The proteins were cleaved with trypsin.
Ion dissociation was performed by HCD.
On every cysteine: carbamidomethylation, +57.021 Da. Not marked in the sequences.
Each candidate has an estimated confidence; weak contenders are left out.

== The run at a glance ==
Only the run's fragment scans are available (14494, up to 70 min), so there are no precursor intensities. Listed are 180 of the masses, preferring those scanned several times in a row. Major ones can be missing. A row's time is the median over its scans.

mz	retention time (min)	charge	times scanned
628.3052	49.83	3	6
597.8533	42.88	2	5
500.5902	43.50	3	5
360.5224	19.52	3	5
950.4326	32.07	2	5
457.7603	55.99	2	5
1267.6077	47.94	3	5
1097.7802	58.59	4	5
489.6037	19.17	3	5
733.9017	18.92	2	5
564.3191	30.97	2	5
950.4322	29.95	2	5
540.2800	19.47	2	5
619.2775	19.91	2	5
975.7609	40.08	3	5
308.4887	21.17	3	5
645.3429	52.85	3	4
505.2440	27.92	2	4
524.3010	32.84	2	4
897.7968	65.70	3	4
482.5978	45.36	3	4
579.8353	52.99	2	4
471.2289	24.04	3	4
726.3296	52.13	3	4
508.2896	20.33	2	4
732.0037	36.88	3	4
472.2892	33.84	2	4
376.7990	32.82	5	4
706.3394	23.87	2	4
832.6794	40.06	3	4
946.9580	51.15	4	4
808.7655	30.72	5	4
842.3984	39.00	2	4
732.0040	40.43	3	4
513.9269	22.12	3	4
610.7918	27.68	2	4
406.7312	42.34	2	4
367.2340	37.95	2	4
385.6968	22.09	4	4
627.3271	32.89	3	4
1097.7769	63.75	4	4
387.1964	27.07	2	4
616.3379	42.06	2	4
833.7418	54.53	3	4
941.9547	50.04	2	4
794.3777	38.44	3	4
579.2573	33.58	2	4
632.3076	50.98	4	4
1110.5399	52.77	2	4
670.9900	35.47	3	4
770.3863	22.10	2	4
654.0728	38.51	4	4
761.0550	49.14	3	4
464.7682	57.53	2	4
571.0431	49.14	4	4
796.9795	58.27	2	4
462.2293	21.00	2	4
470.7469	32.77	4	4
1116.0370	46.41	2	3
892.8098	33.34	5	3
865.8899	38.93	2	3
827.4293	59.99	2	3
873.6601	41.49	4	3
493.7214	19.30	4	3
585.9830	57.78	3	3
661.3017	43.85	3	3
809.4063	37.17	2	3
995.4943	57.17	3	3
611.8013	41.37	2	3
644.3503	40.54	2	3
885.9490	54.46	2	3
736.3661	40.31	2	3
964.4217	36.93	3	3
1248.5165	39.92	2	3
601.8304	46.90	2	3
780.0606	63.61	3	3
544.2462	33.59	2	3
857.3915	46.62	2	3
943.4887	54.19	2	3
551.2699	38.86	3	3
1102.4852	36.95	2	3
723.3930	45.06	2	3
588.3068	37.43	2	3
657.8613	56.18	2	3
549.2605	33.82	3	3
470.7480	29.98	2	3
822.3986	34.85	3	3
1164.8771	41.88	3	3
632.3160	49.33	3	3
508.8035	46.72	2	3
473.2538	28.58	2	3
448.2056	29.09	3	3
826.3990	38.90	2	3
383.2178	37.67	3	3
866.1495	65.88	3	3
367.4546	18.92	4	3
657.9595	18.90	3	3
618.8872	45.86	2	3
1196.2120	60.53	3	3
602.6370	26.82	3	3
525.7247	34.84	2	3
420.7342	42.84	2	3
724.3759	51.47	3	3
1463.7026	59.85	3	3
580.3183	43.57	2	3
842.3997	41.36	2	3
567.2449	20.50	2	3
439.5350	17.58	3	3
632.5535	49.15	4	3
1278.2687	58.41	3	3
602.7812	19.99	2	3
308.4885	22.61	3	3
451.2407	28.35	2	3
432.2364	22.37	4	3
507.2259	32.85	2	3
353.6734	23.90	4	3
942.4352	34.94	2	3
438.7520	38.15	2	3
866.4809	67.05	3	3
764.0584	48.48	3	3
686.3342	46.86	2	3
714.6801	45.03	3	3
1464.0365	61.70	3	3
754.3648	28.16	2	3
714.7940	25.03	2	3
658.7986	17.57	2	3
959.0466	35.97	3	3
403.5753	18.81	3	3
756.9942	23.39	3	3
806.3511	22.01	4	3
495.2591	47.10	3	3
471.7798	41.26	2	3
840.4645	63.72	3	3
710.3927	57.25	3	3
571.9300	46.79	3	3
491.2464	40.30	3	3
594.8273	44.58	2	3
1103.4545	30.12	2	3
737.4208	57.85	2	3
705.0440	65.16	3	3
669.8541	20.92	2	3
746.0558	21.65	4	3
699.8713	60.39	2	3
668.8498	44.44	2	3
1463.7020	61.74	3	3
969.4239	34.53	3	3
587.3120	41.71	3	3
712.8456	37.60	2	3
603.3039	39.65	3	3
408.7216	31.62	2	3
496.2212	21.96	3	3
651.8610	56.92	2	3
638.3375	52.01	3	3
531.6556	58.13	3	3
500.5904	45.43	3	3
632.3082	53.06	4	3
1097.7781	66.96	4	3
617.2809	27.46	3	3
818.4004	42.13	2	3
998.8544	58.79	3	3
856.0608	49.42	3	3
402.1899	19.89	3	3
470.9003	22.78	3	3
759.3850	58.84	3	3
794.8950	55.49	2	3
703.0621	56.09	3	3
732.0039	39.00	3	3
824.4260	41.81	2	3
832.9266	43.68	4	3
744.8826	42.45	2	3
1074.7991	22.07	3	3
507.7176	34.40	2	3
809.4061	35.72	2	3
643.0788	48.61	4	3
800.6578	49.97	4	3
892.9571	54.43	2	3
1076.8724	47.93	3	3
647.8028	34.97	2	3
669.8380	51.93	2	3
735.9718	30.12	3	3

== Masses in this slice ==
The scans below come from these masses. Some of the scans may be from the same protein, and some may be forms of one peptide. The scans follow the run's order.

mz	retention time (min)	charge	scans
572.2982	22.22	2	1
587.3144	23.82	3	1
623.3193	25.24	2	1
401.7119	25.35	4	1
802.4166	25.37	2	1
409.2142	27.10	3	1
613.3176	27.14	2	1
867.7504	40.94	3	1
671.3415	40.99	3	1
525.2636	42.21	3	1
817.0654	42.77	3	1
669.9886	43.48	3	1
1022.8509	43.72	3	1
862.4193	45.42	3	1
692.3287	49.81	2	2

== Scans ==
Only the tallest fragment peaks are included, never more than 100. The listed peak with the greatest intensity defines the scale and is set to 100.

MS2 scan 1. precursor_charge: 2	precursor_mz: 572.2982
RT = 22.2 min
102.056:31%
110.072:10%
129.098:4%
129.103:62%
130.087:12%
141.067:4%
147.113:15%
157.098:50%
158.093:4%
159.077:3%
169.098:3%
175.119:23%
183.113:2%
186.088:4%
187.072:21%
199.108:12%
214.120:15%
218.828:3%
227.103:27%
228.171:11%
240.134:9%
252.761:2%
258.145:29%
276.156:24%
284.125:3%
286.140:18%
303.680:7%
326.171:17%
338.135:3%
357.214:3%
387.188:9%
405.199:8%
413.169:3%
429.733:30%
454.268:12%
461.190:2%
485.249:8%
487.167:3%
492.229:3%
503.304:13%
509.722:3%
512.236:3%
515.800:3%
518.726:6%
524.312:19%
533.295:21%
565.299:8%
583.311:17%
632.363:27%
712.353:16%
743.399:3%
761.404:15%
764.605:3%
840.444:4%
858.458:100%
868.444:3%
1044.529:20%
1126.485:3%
Ion assignments: y1 147.113 | y2 276.156 | y3 405.199 | y4 533.295 | y5 632.363 | y6 761.404 | y7 858.458 | y7^2 429.733 | y9 1044.529 | b2 157.098 | b3 286.140 | b5 512.236 | b8 868.444 | y1-17 130.087 | y3-18 387.188 | y6-18 743.399 | y7-18 840.444 | y8-18^2 485.249 | a2 129.103 | a3 258.145 | internal GE-28 159.077 | internal GE 187.072 | internal EP-28 199.108 | internal EP 227.103 | internal VK 228.171 | internal GEP 284.125 | internal PEV 326.171 | internal EVK 357.214 | internal GEPE 413.169 | internal PEVK 454.268 | internal PEVKE 583.311 | internal PEVKEE 712.353 | immonium E 102.056
Interpretation: VGEPEVKEEK [99%]
Source protein: Box C/D snoRNA protein 1 (ZNHIT6, Q9NWK9, Homo sapiens)

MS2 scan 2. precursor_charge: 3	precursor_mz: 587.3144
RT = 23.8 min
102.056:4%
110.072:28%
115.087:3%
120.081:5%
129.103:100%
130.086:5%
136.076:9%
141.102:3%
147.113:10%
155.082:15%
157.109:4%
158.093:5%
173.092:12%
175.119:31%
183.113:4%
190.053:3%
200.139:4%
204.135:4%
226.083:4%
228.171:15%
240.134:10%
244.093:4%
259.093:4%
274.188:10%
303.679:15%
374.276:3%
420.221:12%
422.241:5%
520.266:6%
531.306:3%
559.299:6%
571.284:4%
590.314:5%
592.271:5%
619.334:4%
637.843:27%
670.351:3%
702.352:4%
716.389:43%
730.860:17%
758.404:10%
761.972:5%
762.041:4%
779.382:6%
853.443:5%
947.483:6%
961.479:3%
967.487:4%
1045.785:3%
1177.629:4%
Ion assignments: y1 175.119 | y4 520.266 | y5 619.334 | y6 716.389 | y7 853.443 | y8 967.487 | y10 1177.629 | y11^2 637.843 | b2 228.171 | y1-18 157.109 | y1-17 158.093 | internal PPIN 422.241 | internal PPINH 559.299 | immonium E 102.056 | immonium H 110.072
Interpretation: VKEEPPINHPVGCKR [99%]
Source protein: Box C/D snoRNA protein 1 (ZNHIT6, Q9NWK9, Homo sapiens)

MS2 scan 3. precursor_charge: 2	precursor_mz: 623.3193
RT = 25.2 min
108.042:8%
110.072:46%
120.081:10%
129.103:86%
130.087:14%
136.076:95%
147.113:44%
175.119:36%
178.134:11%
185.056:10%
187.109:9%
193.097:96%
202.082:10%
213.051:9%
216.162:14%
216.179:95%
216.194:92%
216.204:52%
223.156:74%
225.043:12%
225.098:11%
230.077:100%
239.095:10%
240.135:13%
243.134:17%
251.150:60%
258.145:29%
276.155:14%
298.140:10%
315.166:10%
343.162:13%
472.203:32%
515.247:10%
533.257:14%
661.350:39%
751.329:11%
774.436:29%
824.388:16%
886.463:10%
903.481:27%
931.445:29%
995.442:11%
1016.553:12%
Ion assignments: y1 147.113 | y2 276.155 | y4 533.257 | y5 661.350 | y6 774.436 | y7 903.481 | b2 230.077 | b3 343.162 | b4 472.203 | y1-18 129.103 | y1-17 130.087 | y2-18 258.145 | y4-18 515.247 | b2-17 213.051 | a2 202.082 | a3 315.166
Interpretation: DNLEIKQEEK [99%]
Source protein: Box C/D snoRNA protein 1 (ZNHIT6, Q9NWK9, Homo sapiens)

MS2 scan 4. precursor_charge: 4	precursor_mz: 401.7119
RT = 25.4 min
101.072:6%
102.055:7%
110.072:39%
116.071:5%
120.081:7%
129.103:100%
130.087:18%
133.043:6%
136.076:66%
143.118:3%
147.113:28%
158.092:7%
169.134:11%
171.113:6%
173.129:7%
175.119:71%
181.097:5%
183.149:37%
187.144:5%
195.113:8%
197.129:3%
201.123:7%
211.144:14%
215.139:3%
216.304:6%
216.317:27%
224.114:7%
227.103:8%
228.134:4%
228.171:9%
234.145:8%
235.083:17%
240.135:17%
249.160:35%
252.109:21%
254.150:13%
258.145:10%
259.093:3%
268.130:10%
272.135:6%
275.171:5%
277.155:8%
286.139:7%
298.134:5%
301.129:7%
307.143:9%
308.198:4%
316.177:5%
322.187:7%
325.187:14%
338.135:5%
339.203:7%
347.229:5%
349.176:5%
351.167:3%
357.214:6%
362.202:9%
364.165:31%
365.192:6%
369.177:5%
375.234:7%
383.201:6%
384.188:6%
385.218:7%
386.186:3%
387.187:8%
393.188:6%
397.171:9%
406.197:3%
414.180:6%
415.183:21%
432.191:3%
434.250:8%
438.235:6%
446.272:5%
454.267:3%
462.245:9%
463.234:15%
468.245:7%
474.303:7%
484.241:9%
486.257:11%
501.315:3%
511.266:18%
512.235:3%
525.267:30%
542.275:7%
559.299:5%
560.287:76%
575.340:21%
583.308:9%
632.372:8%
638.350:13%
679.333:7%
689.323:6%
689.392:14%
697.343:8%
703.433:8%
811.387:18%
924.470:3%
Relative to scan 2, the neutral mass is about 156.10 Da lighter. The peaks in common include scan 2's b2. Moved by the same mass: that scan's y4 to 364.165 (y3 here), y5 to 463.234 (y4 here), y6 to 560.287 (y5 here), y7 to 697.343 (y6 here), y8 to 811.387 (y7 here).
Ion assignments: y1 147.113 | y2 307.143 | y3 364.165 | y4 463.234 | y5 560.287 | y6 697.343 | y6^2 349.176 | y7 811.387 | y7^2 406.197 | y8 924.470 | y9^2 511.266 | b2 228.171 | b3 357.214 | b4 486.257 | b5 583.308 | y1-18 129.103 | y1-17 130.087 | y5-17^2 272.135 | b2-17 211.144 | b3-18 339.203 | b4-18 468.245 | internal PVG 254.150 | internal PPI 308.198 | internal PIN 325.187 | internal INH 365.192 | internal KEE-18 369.177 | internal KEE 387.187 | internal PVGC 414.180 | internal PINH 462.245 | internal KEEP 484.241 | internal PPINH 559.299 | immonium E 102.055 | immonium H 110.072 | immonium C(cam) 133.043
Interpretation: VKEEPPINHPVGCK [99%]
Source protein: Box C/D snoRNA protein 1 (ZNHIT6, Q9NWK9, Homo sapiens)

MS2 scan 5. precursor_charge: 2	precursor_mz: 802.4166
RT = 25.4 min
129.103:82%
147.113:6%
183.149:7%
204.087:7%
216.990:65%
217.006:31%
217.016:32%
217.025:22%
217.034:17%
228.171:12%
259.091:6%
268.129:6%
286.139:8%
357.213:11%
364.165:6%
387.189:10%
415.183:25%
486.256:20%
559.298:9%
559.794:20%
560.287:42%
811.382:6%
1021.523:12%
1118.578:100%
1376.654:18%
Same neutral mass as scan 4, in a different charge state and at about the same time. The peaks in common include scan 4's b2, b3, b4, y1, y3, y5 and y7.
Ion assignments: y1 147.113 | y3 364.165 | y5 560.287 | y7 811.382 | y9 1021.523 | y10 1118.578 | y10^2 559.794 | y12 1376.654 | b2 228.171 | b3 357.213 | b4 486.256 | y1-18 129.103 | internal EE 259.091 | internal KEE 387.189 | internal PPINH 559.298
Interpretation: VKEEPPINHPVGCK [99%]
Source protein: Box C/D snoRNA protein 1 (ZNHIT6, Q9NWK9, Homo sapiens)

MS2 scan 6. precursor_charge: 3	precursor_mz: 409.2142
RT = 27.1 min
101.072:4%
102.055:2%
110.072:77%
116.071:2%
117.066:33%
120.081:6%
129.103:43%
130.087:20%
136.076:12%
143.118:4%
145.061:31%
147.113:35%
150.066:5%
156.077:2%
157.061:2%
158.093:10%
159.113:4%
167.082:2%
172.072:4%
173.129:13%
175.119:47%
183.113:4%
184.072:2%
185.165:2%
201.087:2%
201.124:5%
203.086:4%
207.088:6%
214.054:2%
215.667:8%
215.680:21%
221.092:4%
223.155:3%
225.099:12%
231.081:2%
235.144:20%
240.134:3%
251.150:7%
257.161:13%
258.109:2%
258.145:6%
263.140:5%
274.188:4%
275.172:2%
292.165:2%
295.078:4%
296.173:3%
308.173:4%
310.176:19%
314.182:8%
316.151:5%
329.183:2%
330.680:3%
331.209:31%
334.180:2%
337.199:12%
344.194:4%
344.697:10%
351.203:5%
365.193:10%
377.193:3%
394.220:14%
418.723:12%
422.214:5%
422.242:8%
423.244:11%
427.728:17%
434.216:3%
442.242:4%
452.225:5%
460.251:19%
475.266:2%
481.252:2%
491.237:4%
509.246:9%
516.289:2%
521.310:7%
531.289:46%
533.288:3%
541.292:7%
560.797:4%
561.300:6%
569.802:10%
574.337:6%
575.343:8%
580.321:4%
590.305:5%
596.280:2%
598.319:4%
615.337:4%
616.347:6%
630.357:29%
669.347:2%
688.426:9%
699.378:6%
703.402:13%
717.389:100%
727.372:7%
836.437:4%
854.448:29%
Ion assignments: y1 175.119 | y2 274.188 | y3 331.209 | y4 460.251 | y5 531.289 | y6 630.357 | y7 717.389 | y8 854.448 | y8^2 427.728 | y11^2 541.292 | y12^2 569.802 | b2 145.061 | b6 509.246 | b7 596.280 | y1-17 158.093 | y2-17 257.161 | y3-17 314.182 | y4-18 442.242 | y7-18 699.378 | y8-18 836.437 | y8-18^2 418.723 | y9-18^2 475.266 | y12-18^2 560.797 | b3-18 184.072 | b6-18 491.237 | a2 117.066 | a6 481.252 | internal GGG 172.072 | internal AE 201.087 | internal HS-18 207.088 | internal LH-28 223.155 | internal HS 225.099 | internal SVA-18 240.134 | internal LH 251.150 | internal AEG 258.109 | internal SVA 258.145 | internal GLH 308.173 | internal GGLH 365.193 | immonium E 102.055 | immonium H 110.072 | y12-18^2 isotope 561.300
Interpretation: SGGGLHSVAEGVR [99%]
Source protein: Box C/D snoRNA protein 1 (ZNHIT6, Q9NWK9, Homo sapiens)

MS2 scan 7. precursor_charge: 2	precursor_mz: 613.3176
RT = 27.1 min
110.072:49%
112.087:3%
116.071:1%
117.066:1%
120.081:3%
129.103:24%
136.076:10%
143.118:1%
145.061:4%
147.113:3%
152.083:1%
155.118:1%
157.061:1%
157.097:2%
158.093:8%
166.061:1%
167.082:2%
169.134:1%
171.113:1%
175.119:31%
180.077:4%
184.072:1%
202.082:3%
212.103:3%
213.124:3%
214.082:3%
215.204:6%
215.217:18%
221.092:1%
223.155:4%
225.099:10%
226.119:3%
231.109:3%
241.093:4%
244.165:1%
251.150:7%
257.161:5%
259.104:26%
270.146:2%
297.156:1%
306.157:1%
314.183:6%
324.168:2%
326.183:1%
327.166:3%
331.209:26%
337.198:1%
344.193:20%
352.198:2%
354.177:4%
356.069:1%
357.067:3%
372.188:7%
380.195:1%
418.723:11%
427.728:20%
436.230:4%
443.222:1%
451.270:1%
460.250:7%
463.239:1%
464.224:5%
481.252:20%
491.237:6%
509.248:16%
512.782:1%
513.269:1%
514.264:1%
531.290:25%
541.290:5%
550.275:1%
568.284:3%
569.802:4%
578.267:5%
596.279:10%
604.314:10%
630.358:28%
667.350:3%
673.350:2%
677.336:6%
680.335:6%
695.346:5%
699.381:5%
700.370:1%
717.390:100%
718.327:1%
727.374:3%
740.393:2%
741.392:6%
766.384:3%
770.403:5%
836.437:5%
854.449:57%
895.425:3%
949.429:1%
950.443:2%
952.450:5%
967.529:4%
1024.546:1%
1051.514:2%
The same neutral mass as scan 6, at another charge and at about the same time. The peaks in common include that scan's y4, y5, y6, y7, y8, y8^2, y11^2 and y12^2.
Ion assignments: y1 175.119 | y3 331.209 | y4 460.250 | y5 531.290 | y6 630.358 | y7 717.390 | y8 854.449 | y8^2 427.728 | y9 967.529 | y10 1024.546 | y10^2 512.782 | y11^2 541.290 | y12^2 569.802 | b2 145.061 | b3 202.082 | b4 259.104 | b5 372.188 | b6 509.248 | b7 596.279 | b8 695.346 | b9 766.384 | b10 895.425 | b11 952.450 | b12 1051.514 | y1-17 158.093 | y2-17 257.161 | y3-17 314.183 | y4-17 443.222 | y5-17 514.264 | y7-18 699.381 | y7-17 700.370 | y8-18 836.437 | y8-18^2 418.723 | b3-18 184.072 | b4-18 241.093 | b5-18 354.177 | b6-18 491.237 | b7-18 578.267 | b8-18 677.336 | a2 117.066 | a4 231.109 | a5 344.193 | a6 481.252 | a7 568.284 | a8 667.350 | parent-18^2 604.314 | internal GV-28 129.103 | internal GL-28 143.118 | internal GV 157.097 | internal GL 171.113 | internal LH-28 223.155 | internal HS 225.099 | internal LH 251.150 | internal HSV-18 306.157 | internal HSV 324.168 | immonium H 110.072 | immonium R-17 112.087
Interpretation: SGGGLHSVAEGVR [99%]
Source protein: Box C/D snoRNA protein 1 (ZNHIT6, Q9NWK9, Homo sapiens)

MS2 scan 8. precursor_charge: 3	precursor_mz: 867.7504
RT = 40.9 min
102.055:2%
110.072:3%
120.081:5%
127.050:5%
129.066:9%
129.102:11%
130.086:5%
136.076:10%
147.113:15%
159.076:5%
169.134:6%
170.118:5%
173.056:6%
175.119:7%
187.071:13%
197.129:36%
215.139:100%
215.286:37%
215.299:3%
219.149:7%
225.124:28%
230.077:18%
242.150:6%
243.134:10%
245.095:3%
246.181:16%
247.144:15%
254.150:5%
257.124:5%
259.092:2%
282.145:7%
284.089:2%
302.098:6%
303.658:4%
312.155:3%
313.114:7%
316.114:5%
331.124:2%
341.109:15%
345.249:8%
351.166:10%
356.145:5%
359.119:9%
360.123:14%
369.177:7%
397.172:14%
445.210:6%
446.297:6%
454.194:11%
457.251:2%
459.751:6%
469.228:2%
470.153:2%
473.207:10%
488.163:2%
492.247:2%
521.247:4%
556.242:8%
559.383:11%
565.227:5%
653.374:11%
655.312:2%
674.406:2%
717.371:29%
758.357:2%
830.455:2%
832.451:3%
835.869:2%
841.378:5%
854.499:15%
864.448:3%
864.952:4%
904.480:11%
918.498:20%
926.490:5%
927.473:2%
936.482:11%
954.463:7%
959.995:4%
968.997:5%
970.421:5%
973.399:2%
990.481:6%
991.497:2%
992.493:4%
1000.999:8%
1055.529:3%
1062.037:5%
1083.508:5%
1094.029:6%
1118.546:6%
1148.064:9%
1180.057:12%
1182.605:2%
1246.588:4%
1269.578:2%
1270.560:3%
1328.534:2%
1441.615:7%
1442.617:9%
Ion assignments: y1 147.113 | y2 246.181 | y3 345.249 | y4 446.297 | y5 559.383 | y6 674.406 | y8 918.498 | y8^2 459.751 | y15^2 864.448 | y17^2 936.482 | y18^2 1000.999 | y20^2 1094.029 | y22^2 1180.057 | b2 243.134 | b14 1441.615 | y1-18 129.102 | y1-17 130.086 | y8-64 854.499 | y15-64^2 832.451 | y17-64^2 904.480 | y17-18^2 927.473 | y18-64^2 968.997 | y18-17^2 992.493 | y20-64^2 1062.037 | y22-64^2 1148.064 | b2-18 225.124 | b3-18 282.145 | b4-18 397.172 | b5-18 454.194 | a1 102.055 | a2 215.139 | internal GDG 230.077 | internal DGE-18 284.089 | internal DGE 302.098 | internal GEE 316.114 | internal EGSG 331.124 | internal PEE 356.145 | internal GDGE 359.119 | internal PM[+15.9949]D 360.123 | internal PEEI 469.228 | internal IPM[+15.9949]D 473.207 | y15^2 isotope 864.952 | b14 isotope 1442.617
Interpretation: EIGDGEEGSGQRPEEIPM[+15.9949]DLTVVK [99%]
Source protein: Box C/D snoRNA protein 1 (ZNHIT6, Q9NWK9, Homo sapiens)

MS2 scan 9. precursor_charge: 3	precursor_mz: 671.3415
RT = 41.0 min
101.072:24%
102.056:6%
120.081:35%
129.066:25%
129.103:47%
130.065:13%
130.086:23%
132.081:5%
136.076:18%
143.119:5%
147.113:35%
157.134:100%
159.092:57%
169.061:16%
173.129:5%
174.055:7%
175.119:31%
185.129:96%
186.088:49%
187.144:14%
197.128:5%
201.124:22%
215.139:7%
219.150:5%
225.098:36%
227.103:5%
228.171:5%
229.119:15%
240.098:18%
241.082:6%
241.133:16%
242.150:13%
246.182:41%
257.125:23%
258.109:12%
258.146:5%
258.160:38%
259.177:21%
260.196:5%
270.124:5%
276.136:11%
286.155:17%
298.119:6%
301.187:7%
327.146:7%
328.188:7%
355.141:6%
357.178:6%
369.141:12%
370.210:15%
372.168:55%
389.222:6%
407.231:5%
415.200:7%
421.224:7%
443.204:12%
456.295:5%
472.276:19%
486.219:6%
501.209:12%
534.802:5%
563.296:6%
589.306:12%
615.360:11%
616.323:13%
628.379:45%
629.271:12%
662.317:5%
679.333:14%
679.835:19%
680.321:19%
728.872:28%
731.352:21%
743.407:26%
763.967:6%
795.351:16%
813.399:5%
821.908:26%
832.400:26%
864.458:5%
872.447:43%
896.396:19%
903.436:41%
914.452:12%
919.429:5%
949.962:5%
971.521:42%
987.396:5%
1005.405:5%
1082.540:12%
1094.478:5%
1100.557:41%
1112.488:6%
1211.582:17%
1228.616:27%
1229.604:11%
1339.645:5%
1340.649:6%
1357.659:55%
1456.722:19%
Ion assignments: y1 147.113 | y2 246.182 | y4 472.276 | y5 628.379 | y6 743.407 | y7 872.447 | y8 971.521 | y9 1100.557 | y10 1228.616 | y11 1357.659 | y11^2 679.333 | y12 1456.722 | y12^2 728.872 | y13^2 821.908 | y15^2 914.452 | y16^2 949.962 | b2 185.129 | b3 242.150 | b4 370.210 | y1-18 129.103 | y1-17 130.086 | y2-18 228.171 | y9-18 1082.540 | y10-17 1211.582 | y11-18 1339.645 | y13-17^2 813.399 | a2 157.134 | internal AG 129.066 | internal GQ 186.088 | internal VE-28 201.124 | internal PE 227.103 | internal VE 229.119 | internal EQ-18 240.098 | internal AGQ 257.125 | internal EQ 258.109 | internal WV-28 258.160 | internal WV 286.155 | internal VEQ 357.178 | internal GQW 372.168 | internal WVE 415.200 | internal AGQW 443.204 | internal VEQE 486.219 | immonium Q 101.072 | immonium E 102.056 | immonium W 159.092 | y11^2 isotope 679.835 | y11-18 isotope 1340.649
Interpretation: LAGQWVEQEVEDRPEVK [99%]
Source protein: Box C/D snoRNA protein 1 (ZNHIT6, Q9NWK9, Homo sapiens)

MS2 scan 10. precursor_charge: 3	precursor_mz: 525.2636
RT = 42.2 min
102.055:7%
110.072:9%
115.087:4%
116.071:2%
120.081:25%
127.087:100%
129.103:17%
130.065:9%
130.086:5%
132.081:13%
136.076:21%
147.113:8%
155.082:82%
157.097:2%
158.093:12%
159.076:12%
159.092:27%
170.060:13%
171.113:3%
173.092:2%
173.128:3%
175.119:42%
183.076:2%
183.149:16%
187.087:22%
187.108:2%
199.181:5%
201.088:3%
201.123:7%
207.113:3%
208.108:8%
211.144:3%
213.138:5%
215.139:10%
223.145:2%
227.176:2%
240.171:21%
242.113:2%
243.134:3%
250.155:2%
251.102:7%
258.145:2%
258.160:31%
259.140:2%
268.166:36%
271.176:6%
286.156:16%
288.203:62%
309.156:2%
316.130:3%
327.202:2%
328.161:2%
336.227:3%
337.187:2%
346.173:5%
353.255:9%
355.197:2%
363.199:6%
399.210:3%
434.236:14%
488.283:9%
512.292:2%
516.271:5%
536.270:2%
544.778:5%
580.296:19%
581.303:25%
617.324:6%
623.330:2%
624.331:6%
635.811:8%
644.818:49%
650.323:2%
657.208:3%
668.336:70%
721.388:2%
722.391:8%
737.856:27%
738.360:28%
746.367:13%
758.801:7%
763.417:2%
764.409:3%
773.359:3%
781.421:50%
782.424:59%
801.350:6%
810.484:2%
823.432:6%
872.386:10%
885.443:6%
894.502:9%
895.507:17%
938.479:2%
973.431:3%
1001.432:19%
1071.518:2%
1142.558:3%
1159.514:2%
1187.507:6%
Ion assignments: y1 175.119 | y2 288.203 | y4 488.283 | y5 617.324 | y6 746.367 | y8^2 544.778 | y9^2 580.296 | y10^2 644.818 | y11^2 737.856 | b2 286.156 | y1-17 158.093 | y2-17 271.176 | y7-17 885.443 | y8-17 1071.518 | y8-17^2 536.270 | y9-17 1142.558 | y10-18^2 635.811 | a2 258.160 | immonium E 102.055 | immonium W 159.092 | y11^2 isotope 738.360
Interpretation: VWEAWREEAELR [99%]
Source protein: Threonine--tRNA ligase, mitochondrial (TARS2, Q9BW92, Homo sapiens)

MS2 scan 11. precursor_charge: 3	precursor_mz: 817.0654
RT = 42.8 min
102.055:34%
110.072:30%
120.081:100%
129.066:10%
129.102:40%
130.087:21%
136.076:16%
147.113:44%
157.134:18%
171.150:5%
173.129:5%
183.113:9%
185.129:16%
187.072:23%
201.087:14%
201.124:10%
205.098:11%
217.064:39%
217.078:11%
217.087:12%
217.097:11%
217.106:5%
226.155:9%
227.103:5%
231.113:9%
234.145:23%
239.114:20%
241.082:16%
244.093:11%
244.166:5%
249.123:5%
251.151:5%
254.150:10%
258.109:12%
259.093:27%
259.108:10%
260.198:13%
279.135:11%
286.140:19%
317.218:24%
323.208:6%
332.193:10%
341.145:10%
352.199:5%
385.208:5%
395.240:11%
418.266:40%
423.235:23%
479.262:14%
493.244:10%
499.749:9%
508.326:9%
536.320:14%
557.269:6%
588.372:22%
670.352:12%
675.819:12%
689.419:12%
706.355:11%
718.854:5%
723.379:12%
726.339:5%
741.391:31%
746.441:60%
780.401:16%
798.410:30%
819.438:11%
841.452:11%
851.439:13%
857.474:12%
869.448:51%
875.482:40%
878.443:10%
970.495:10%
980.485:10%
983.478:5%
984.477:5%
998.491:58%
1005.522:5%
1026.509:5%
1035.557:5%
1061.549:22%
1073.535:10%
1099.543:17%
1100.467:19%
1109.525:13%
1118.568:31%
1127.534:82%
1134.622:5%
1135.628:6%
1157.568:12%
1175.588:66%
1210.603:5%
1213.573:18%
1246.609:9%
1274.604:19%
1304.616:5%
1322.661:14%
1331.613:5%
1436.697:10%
Ion assignments: y1 147.113 | y2 260.198 | y3 317.218 | y4 418.266 | y6 588.372 | y7 689.419 | y8 746.441 | y9 875.482 | y11 1061.549 | y12 1118.568 | y13 1175.588 | y14 1322.661 | b2 187.072 | b3 286.140 | b5 557.269 | b5^2 279.135 | b6 670.352 | b7 741.391 | b8 798.410 | b9 869.448 | b10 998.491 | b10^2 499.749 | b11 1127.534 | b12 1274.604 | b13 1331.613 | y1-18 129.102 | y1-17 130.087 | y4-17^2 201.124 | y9-18 857.474 | b7-18 723.379 | b8-18 780.401 | b9-18 851.439 | b10-18 980.485 | b11-18 1109.525 | a1 102.055 | a9 841.452 | a10 970.495 | a11 1099.543 | a12 1246.609 | internal AG 129.066 | internal AE 201.087 | internal FG 205.098 | internal EE-18 241.082 | internal GGE 244.093 | internal GAE 258.109 | internal EE 259.093 | immonium F 120.081
Interpretation: EGVRDLAGAEEFGGGEEGTGLTGIK [99%]
Source protein: Box C/D snoRNA protein 1 (ZNHIT6, Q9NWK9, Homo sapiens)
Probable second peptide in the scan: AITHLNNNFM[+15.9949]FGQKLNVCVSK (3+), giving b2 185.129 | y2 234.145 | b4 423.235 | y4 493.244 | b5 536.320 | y6 706.355 | y7 819.438 | b8 878.443

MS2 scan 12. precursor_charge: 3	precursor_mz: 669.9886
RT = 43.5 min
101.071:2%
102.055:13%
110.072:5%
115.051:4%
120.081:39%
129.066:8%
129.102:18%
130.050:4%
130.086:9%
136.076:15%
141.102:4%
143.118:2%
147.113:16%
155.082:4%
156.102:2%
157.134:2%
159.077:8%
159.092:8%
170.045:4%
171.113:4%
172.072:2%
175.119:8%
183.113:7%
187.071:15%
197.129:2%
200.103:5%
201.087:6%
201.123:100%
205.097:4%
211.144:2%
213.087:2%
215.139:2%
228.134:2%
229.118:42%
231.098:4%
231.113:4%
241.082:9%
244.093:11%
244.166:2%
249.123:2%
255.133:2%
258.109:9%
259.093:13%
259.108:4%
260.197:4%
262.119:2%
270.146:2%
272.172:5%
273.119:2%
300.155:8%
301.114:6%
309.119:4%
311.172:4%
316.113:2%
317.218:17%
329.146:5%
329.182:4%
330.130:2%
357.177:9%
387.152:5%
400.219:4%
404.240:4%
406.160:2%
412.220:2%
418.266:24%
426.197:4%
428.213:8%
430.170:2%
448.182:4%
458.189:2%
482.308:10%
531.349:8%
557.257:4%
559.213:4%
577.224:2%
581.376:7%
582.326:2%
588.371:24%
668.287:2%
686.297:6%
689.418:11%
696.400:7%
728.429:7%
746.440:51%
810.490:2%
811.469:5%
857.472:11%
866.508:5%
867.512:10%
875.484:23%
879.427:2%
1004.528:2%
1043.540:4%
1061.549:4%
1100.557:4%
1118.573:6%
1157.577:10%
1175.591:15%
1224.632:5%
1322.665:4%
Relative to scan 11, this peptide measures about 441.23 Da lighter. Shared peaks include scan 11's y6, y7, y8, y9, y11, y12, y13 and y14. Moved by the same mass: scan 11's b6 to 229.118 (b2 here), b7 to 300.155 (b3 here), b8 to 357.177 (b4 here), b9 to 428.213 (b5 here), b10 to 557.257 (b6 here).
Ion assignments: y1 147.113 | y2 260.197 | y3 317.218 | y4 418.266 | y5 531.349 | y6 588.371 | y7 689.418 | y8 746.440 | y9 875.484 | y10 1004.528 | y11 1061.549 | y12 1118.573 | y13 1175.591 | y14 1322.665 | b2 229.118 | b3 300.155 | b4 357.177 | b5 428.213 | b6 557.257 | b7 686.297 | y1-18 129.102 | y1-17 130.086 | y8-18 728.429 | y9-18 857.472 | y11-18 1043.540 | y12-18 1100.557 | y13-18 1157.577 | b7-18 668.287 | a2 201.123 | a4 329.182 | a5 400.219 | internal AG-28 101.071 | internal GG 115.051 | internal AG 129.066 | internal GL-28 143.118 | internal GT 159.077 | internal GL 171.113 | internal GGG 172.072 | internal GE 187.071 | internal LT-18 197.129 | internal AGA 200.103 | internal AE 201.087 | internal FG 205.097 | internal LT 215.139 | internal EE-28 231.098 | internal EE-18 241.082 | internal GGE 244.093 | internal GAE 258.109 | internal EE 259.093 | internal FGG 262.119 | internal GGGE 301.114 | internal GEE 316.113 | internal AGAE 329.146 | internal AEE 330.130 | internal GAEE 387.152 | internal EEF 406.160 | immonium E 102.055 | immonium F 120.081
Interpretation: DLAGAEEFGGGEEGTGLTGIK [99%]
Source protein: Box C/D snoRNA protein 1 (ZNHIT6, Q9NWK9, Homo sapiens)

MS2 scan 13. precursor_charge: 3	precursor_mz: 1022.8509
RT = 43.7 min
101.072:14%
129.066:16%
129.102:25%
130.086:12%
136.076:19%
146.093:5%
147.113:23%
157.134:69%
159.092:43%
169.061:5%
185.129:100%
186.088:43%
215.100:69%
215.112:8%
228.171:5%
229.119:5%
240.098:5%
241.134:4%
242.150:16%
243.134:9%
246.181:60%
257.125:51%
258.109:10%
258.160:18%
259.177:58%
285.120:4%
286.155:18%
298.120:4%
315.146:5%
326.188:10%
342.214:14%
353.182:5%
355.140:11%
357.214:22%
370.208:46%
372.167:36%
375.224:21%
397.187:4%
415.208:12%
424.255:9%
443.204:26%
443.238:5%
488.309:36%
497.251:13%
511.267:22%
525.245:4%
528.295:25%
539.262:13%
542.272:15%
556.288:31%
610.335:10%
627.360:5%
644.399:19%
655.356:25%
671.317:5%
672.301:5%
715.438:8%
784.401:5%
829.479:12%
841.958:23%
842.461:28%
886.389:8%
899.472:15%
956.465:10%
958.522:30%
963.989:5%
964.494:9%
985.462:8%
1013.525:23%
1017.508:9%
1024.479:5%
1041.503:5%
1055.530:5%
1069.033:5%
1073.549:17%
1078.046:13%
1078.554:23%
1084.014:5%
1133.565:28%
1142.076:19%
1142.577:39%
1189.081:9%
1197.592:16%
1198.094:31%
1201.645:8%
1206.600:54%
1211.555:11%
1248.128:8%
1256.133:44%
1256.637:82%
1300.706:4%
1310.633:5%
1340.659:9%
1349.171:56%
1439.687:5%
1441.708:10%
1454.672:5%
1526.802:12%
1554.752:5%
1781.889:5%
Relative to scan 9, this peptide measures about 1054.53 Da heavier. Shared peaks include that scan's b2, b3, b4, y1 and y2. Shifted by that mass, divided by the ion's charge: scan 9's y4 to 1526.802 (y14 here), y11^2 to 1206.600 (y21^2 here), y12^2 to 1256.133 (y22^2 here), y13^2 to 1349.171 (y23^2 here), y15^2 to 1441.708 (y25^2 here).
Ion assignments: y1 147.113 | y2 246.181 | y3 375.224 | y4 488.309 | y6 644.399 | y7 715.438 | y8 829.479 | y9 958.522 | y10 1073.549 | y11 1201.645 | y12 1300.706 | y14 1526.802 | y15^2 841.958 | y16^2 899.472 | y17^2 963.989 | y18^2 1013.525 | y19^2 1078.046 | y20^2 1142.076 | y21^2 1206.600 | y22^2 1256.133 | y23^2 1349.171 | y25^2 1441.708 | b2 185.129 | b3 242.150 | b4 370.208 | b5 556.288 | b6 655.356 | b7 784.401 | b9 1041.503 | y1-18 129.102 | y1-17 130.086 | y2-18 228.171 | y3-18 357.214 | y10-18 1055.530 | y20-17^2 1133.565 | y21-18^2 1197.592 | y21-17^2 1198.094 | y23-17^2 1340.659 | b4-17 353.182 | b5-17 539.262 | b9-17 1024.479 | a2 157.134 | a4 342.214 | a5 528.295 | a6 627.360 | internal AG 129.066 | internal GQ 186.088 | internal VE 229.119 | internal EQ-18 240.098 | internal LE 243.134 | internal AGQ 257.125 | internal EQ 258.109 | internal WV-28 258.160 | internal WV 286.155 | internal QW 315.146 | internal GQW 372.167 | internal AGQW 443.204 | immonium Q 101.072 | immonium W 159.092 | y15^2 isotope 842.461 | y17^2 isotope 964.494 | y19^2 isotope 1078.554 | y20^2 isotope 1142.577 | y22^2 isotope 1256.637
Interpretation: LAGQWVEQEVEDRPEVKDENAGVLEVK [99%]
Source protein: Box C/D snoRNA protein 1 (ZNHIT6, Q9NWK9, Homo sapiens)

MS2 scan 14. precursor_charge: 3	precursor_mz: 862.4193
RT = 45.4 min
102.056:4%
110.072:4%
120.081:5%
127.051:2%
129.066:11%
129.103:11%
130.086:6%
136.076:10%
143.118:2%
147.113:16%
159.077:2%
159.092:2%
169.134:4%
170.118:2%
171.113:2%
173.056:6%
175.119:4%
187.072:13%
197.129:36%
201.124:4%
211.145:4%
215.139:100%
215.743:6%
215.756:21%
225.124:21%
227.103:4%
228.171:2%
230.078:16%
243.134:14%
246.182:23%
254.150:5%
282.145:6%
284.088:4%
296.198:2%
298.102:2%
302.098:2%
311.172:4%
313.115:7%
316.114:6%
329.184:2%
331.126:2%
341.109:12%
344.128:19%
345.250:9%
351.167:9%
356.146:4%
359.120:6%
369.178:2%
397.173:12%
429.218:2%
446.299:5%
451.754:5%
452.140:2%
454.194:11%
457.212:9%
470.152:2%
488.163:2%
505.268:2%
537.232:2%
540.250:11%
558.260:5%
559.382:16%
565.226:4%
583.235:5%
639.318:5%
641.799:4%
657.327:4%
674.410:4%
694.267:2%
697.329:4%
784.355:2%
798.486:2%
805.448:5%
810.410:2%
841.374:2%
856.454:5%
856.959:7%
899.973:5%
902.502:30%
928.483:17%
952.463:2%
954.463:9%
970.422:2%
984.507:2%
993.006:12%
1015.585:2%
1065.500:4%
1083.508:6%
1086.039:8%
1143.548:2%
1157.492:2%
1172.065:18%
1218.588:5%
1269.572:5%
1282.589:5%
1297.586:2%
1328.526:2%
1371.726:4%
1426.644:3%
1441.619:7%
Relative to scan 8, this peptide measures about 15.99 Da lighter. Recurring here: that scan's b2, b14, y1, y2, y3, y4, y5 and y6. Moved by the same mass, divided by the ion's charge: that scan's y8 to 902.502, y8^2 to 451.754, y15^2 to 856.454, y17^2 to 928.483, y18^2 to 993.006.
Ion assignments: y1 147.113 | y2 246.182 | y3 345.250 | y4 446.299 | y5 559.382 | y6 674.410 | y7 805.448 | y8 902.502 | y8^2 451.754 | y9 1015.585 | y15^2 856.454 | y16^2 899.973 | y17^2 928.483 | y18^2 993.006 | y20^2 1086.039 | y21^2 1143.548 | y22^2 1172.065 | b2 243.134 | b14 1441.619 | y1-18 129.103 | y1-17 130.086 | y2-18 228.171 | b2-18 225.124 | b3-18 282.145 | b4-18 397.173 | b5-18 454.194 | b6-18 583.235 | a1 102.056 | a2 215.139 | internal IG-28 143.118 | internal GE-28 159.077 | internal IG 171.113 | internal GD 173.056 | internal GE 187.072 | internal TV 201.124 | internal IP 211.145 | internal PE 227.103 | internal GDG 230.078 | internal DGE-18 284.088 | internal GEE-18 298.102 | internal DGE 302.098 | internal GEE 316.114 | internal EGSG 331.126 | internal PMD 344.128 | internal PEE 356.146 | internal GDGE 359.120 | internal SGQR 429.218 | internal IPMD 457.212 | internal PMDLT 558.260 | internal PMDLTV 657.327 | y15^2 isotope 856.959
Interpretation: EIGDGEEGSGQRPEEIPMDLTVVK [99%]
Source protein: Box C/D snoRNA protein 1 (ZNHIT6, Q9NWK9, Homo sapiens)

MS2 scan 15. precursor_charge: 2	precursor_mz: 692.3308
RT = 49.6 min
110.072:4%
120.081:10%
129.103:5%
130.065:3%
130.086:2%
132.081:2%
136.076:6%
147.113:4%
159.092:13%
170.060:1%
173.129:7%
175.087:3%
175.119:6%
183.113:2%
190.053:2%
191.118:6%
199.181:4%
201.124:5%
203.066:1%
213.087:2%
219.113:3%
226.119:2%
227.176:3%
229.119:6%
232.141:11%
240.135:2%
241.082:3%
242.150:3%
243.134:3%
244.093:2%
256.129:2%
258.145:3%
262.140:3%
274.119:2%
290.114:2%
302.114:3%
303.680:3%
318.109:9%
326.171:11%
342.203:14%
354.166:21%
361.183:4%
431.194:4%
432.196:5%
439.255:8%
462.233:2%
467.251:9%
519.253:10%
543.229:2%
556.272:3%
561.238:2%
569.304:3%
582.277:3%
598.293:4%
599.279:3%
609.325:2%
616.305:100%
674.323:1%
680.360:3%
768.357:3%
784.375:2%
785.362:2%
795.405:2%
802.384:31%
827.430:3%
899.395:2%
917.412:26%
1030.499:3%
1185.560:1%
Ion assignments: y1 175.119 | y2 232.141 | y3 361.183 | y4 462.233 | y5 519.253 | y6 616.305 | y7 802.384 | y8 917.412 | y9 1030.499 | b2 241.082 | b3 354.166 | b4 467.251 | b5 582.277 | b6 768.357 | y6-18 598.293 | y6-17 599.279 | y7-18 784.375 | y7-17 785.362 | y8-18 899.395 | a2 213.087 | a3 326.171 | a4 439.255 | internal II-28 199.181 | internal ID-28 201.124 | internal II 227.176 | internal ID 229.119 | internal EI 243.134 | internal PGT 256.129 | internal DW-28 274.119 | internal DW 302.114 | internal IID 342.203 | immonium W 159.092
Interpretation: [-17.0265]-QEIIDWPGTEGR [99%]
Source protein: Box C/D snoRNA protein 1 (ZNHIT6, Q9NWK9, Homo sapiens)

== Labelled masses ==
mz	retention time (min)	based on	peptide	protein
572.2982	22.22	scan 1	VGEPEVKEEK	ZNHIT6
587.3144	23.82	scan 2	VKEEPPINHPVGCKR	ZNHIT6
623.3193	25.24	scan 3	DNLEIKQEEK	ZNHIT6
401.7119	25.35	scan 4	VKEEPPINHPVGCK	ZNHIT6
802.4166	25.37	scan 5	VKEEPPINHPVGCK	ZNHIT6
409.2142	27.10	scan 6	SGGGLHSVAEGVR	ZNHIT6
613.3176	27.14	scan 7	SGGGLHSVAEGVR	ZNHIT6
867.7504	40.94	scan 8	EIGDGEEGSGQRPEEIPM[+15.9949]DLTVVK	ZNHIT6
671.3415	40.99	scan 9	LAGQWVEQEVEDRPEVK	ZNHIT6
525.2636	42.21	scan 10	VWEAWREEAELR	TARS2
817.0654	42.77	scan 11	EGVRDLAGAEEFGGGEEGTGLTGIK	ZNHIT6
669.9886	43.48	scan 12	DLAGAEEFGGGEEGTGLTGIK	ZNHIT6
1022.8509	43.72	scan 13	LAGQWVEQEVEDRPEVKDENAGVLEVK	ZNHIT6
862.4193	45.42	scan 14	EIGDGEEGSGQRPEEIPMDLTVVK	ZNHIT6
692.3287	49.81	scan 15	[-17.0265]-QEIIDWPGTEGR	ZNHIT6

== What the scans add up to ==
- Scans 1, 2, 3, 4, 5, 6, 7, 8, 9, 11, 12, 13, 14 and 15: 11 peptides of Box C/D snoRNA protein 1 (ZNHIT6, Q9NWK9, Homo sapiens). These scans cover residues 11-23, 31-118, 132-141, 157-166 and 199-213 of its 470 residues.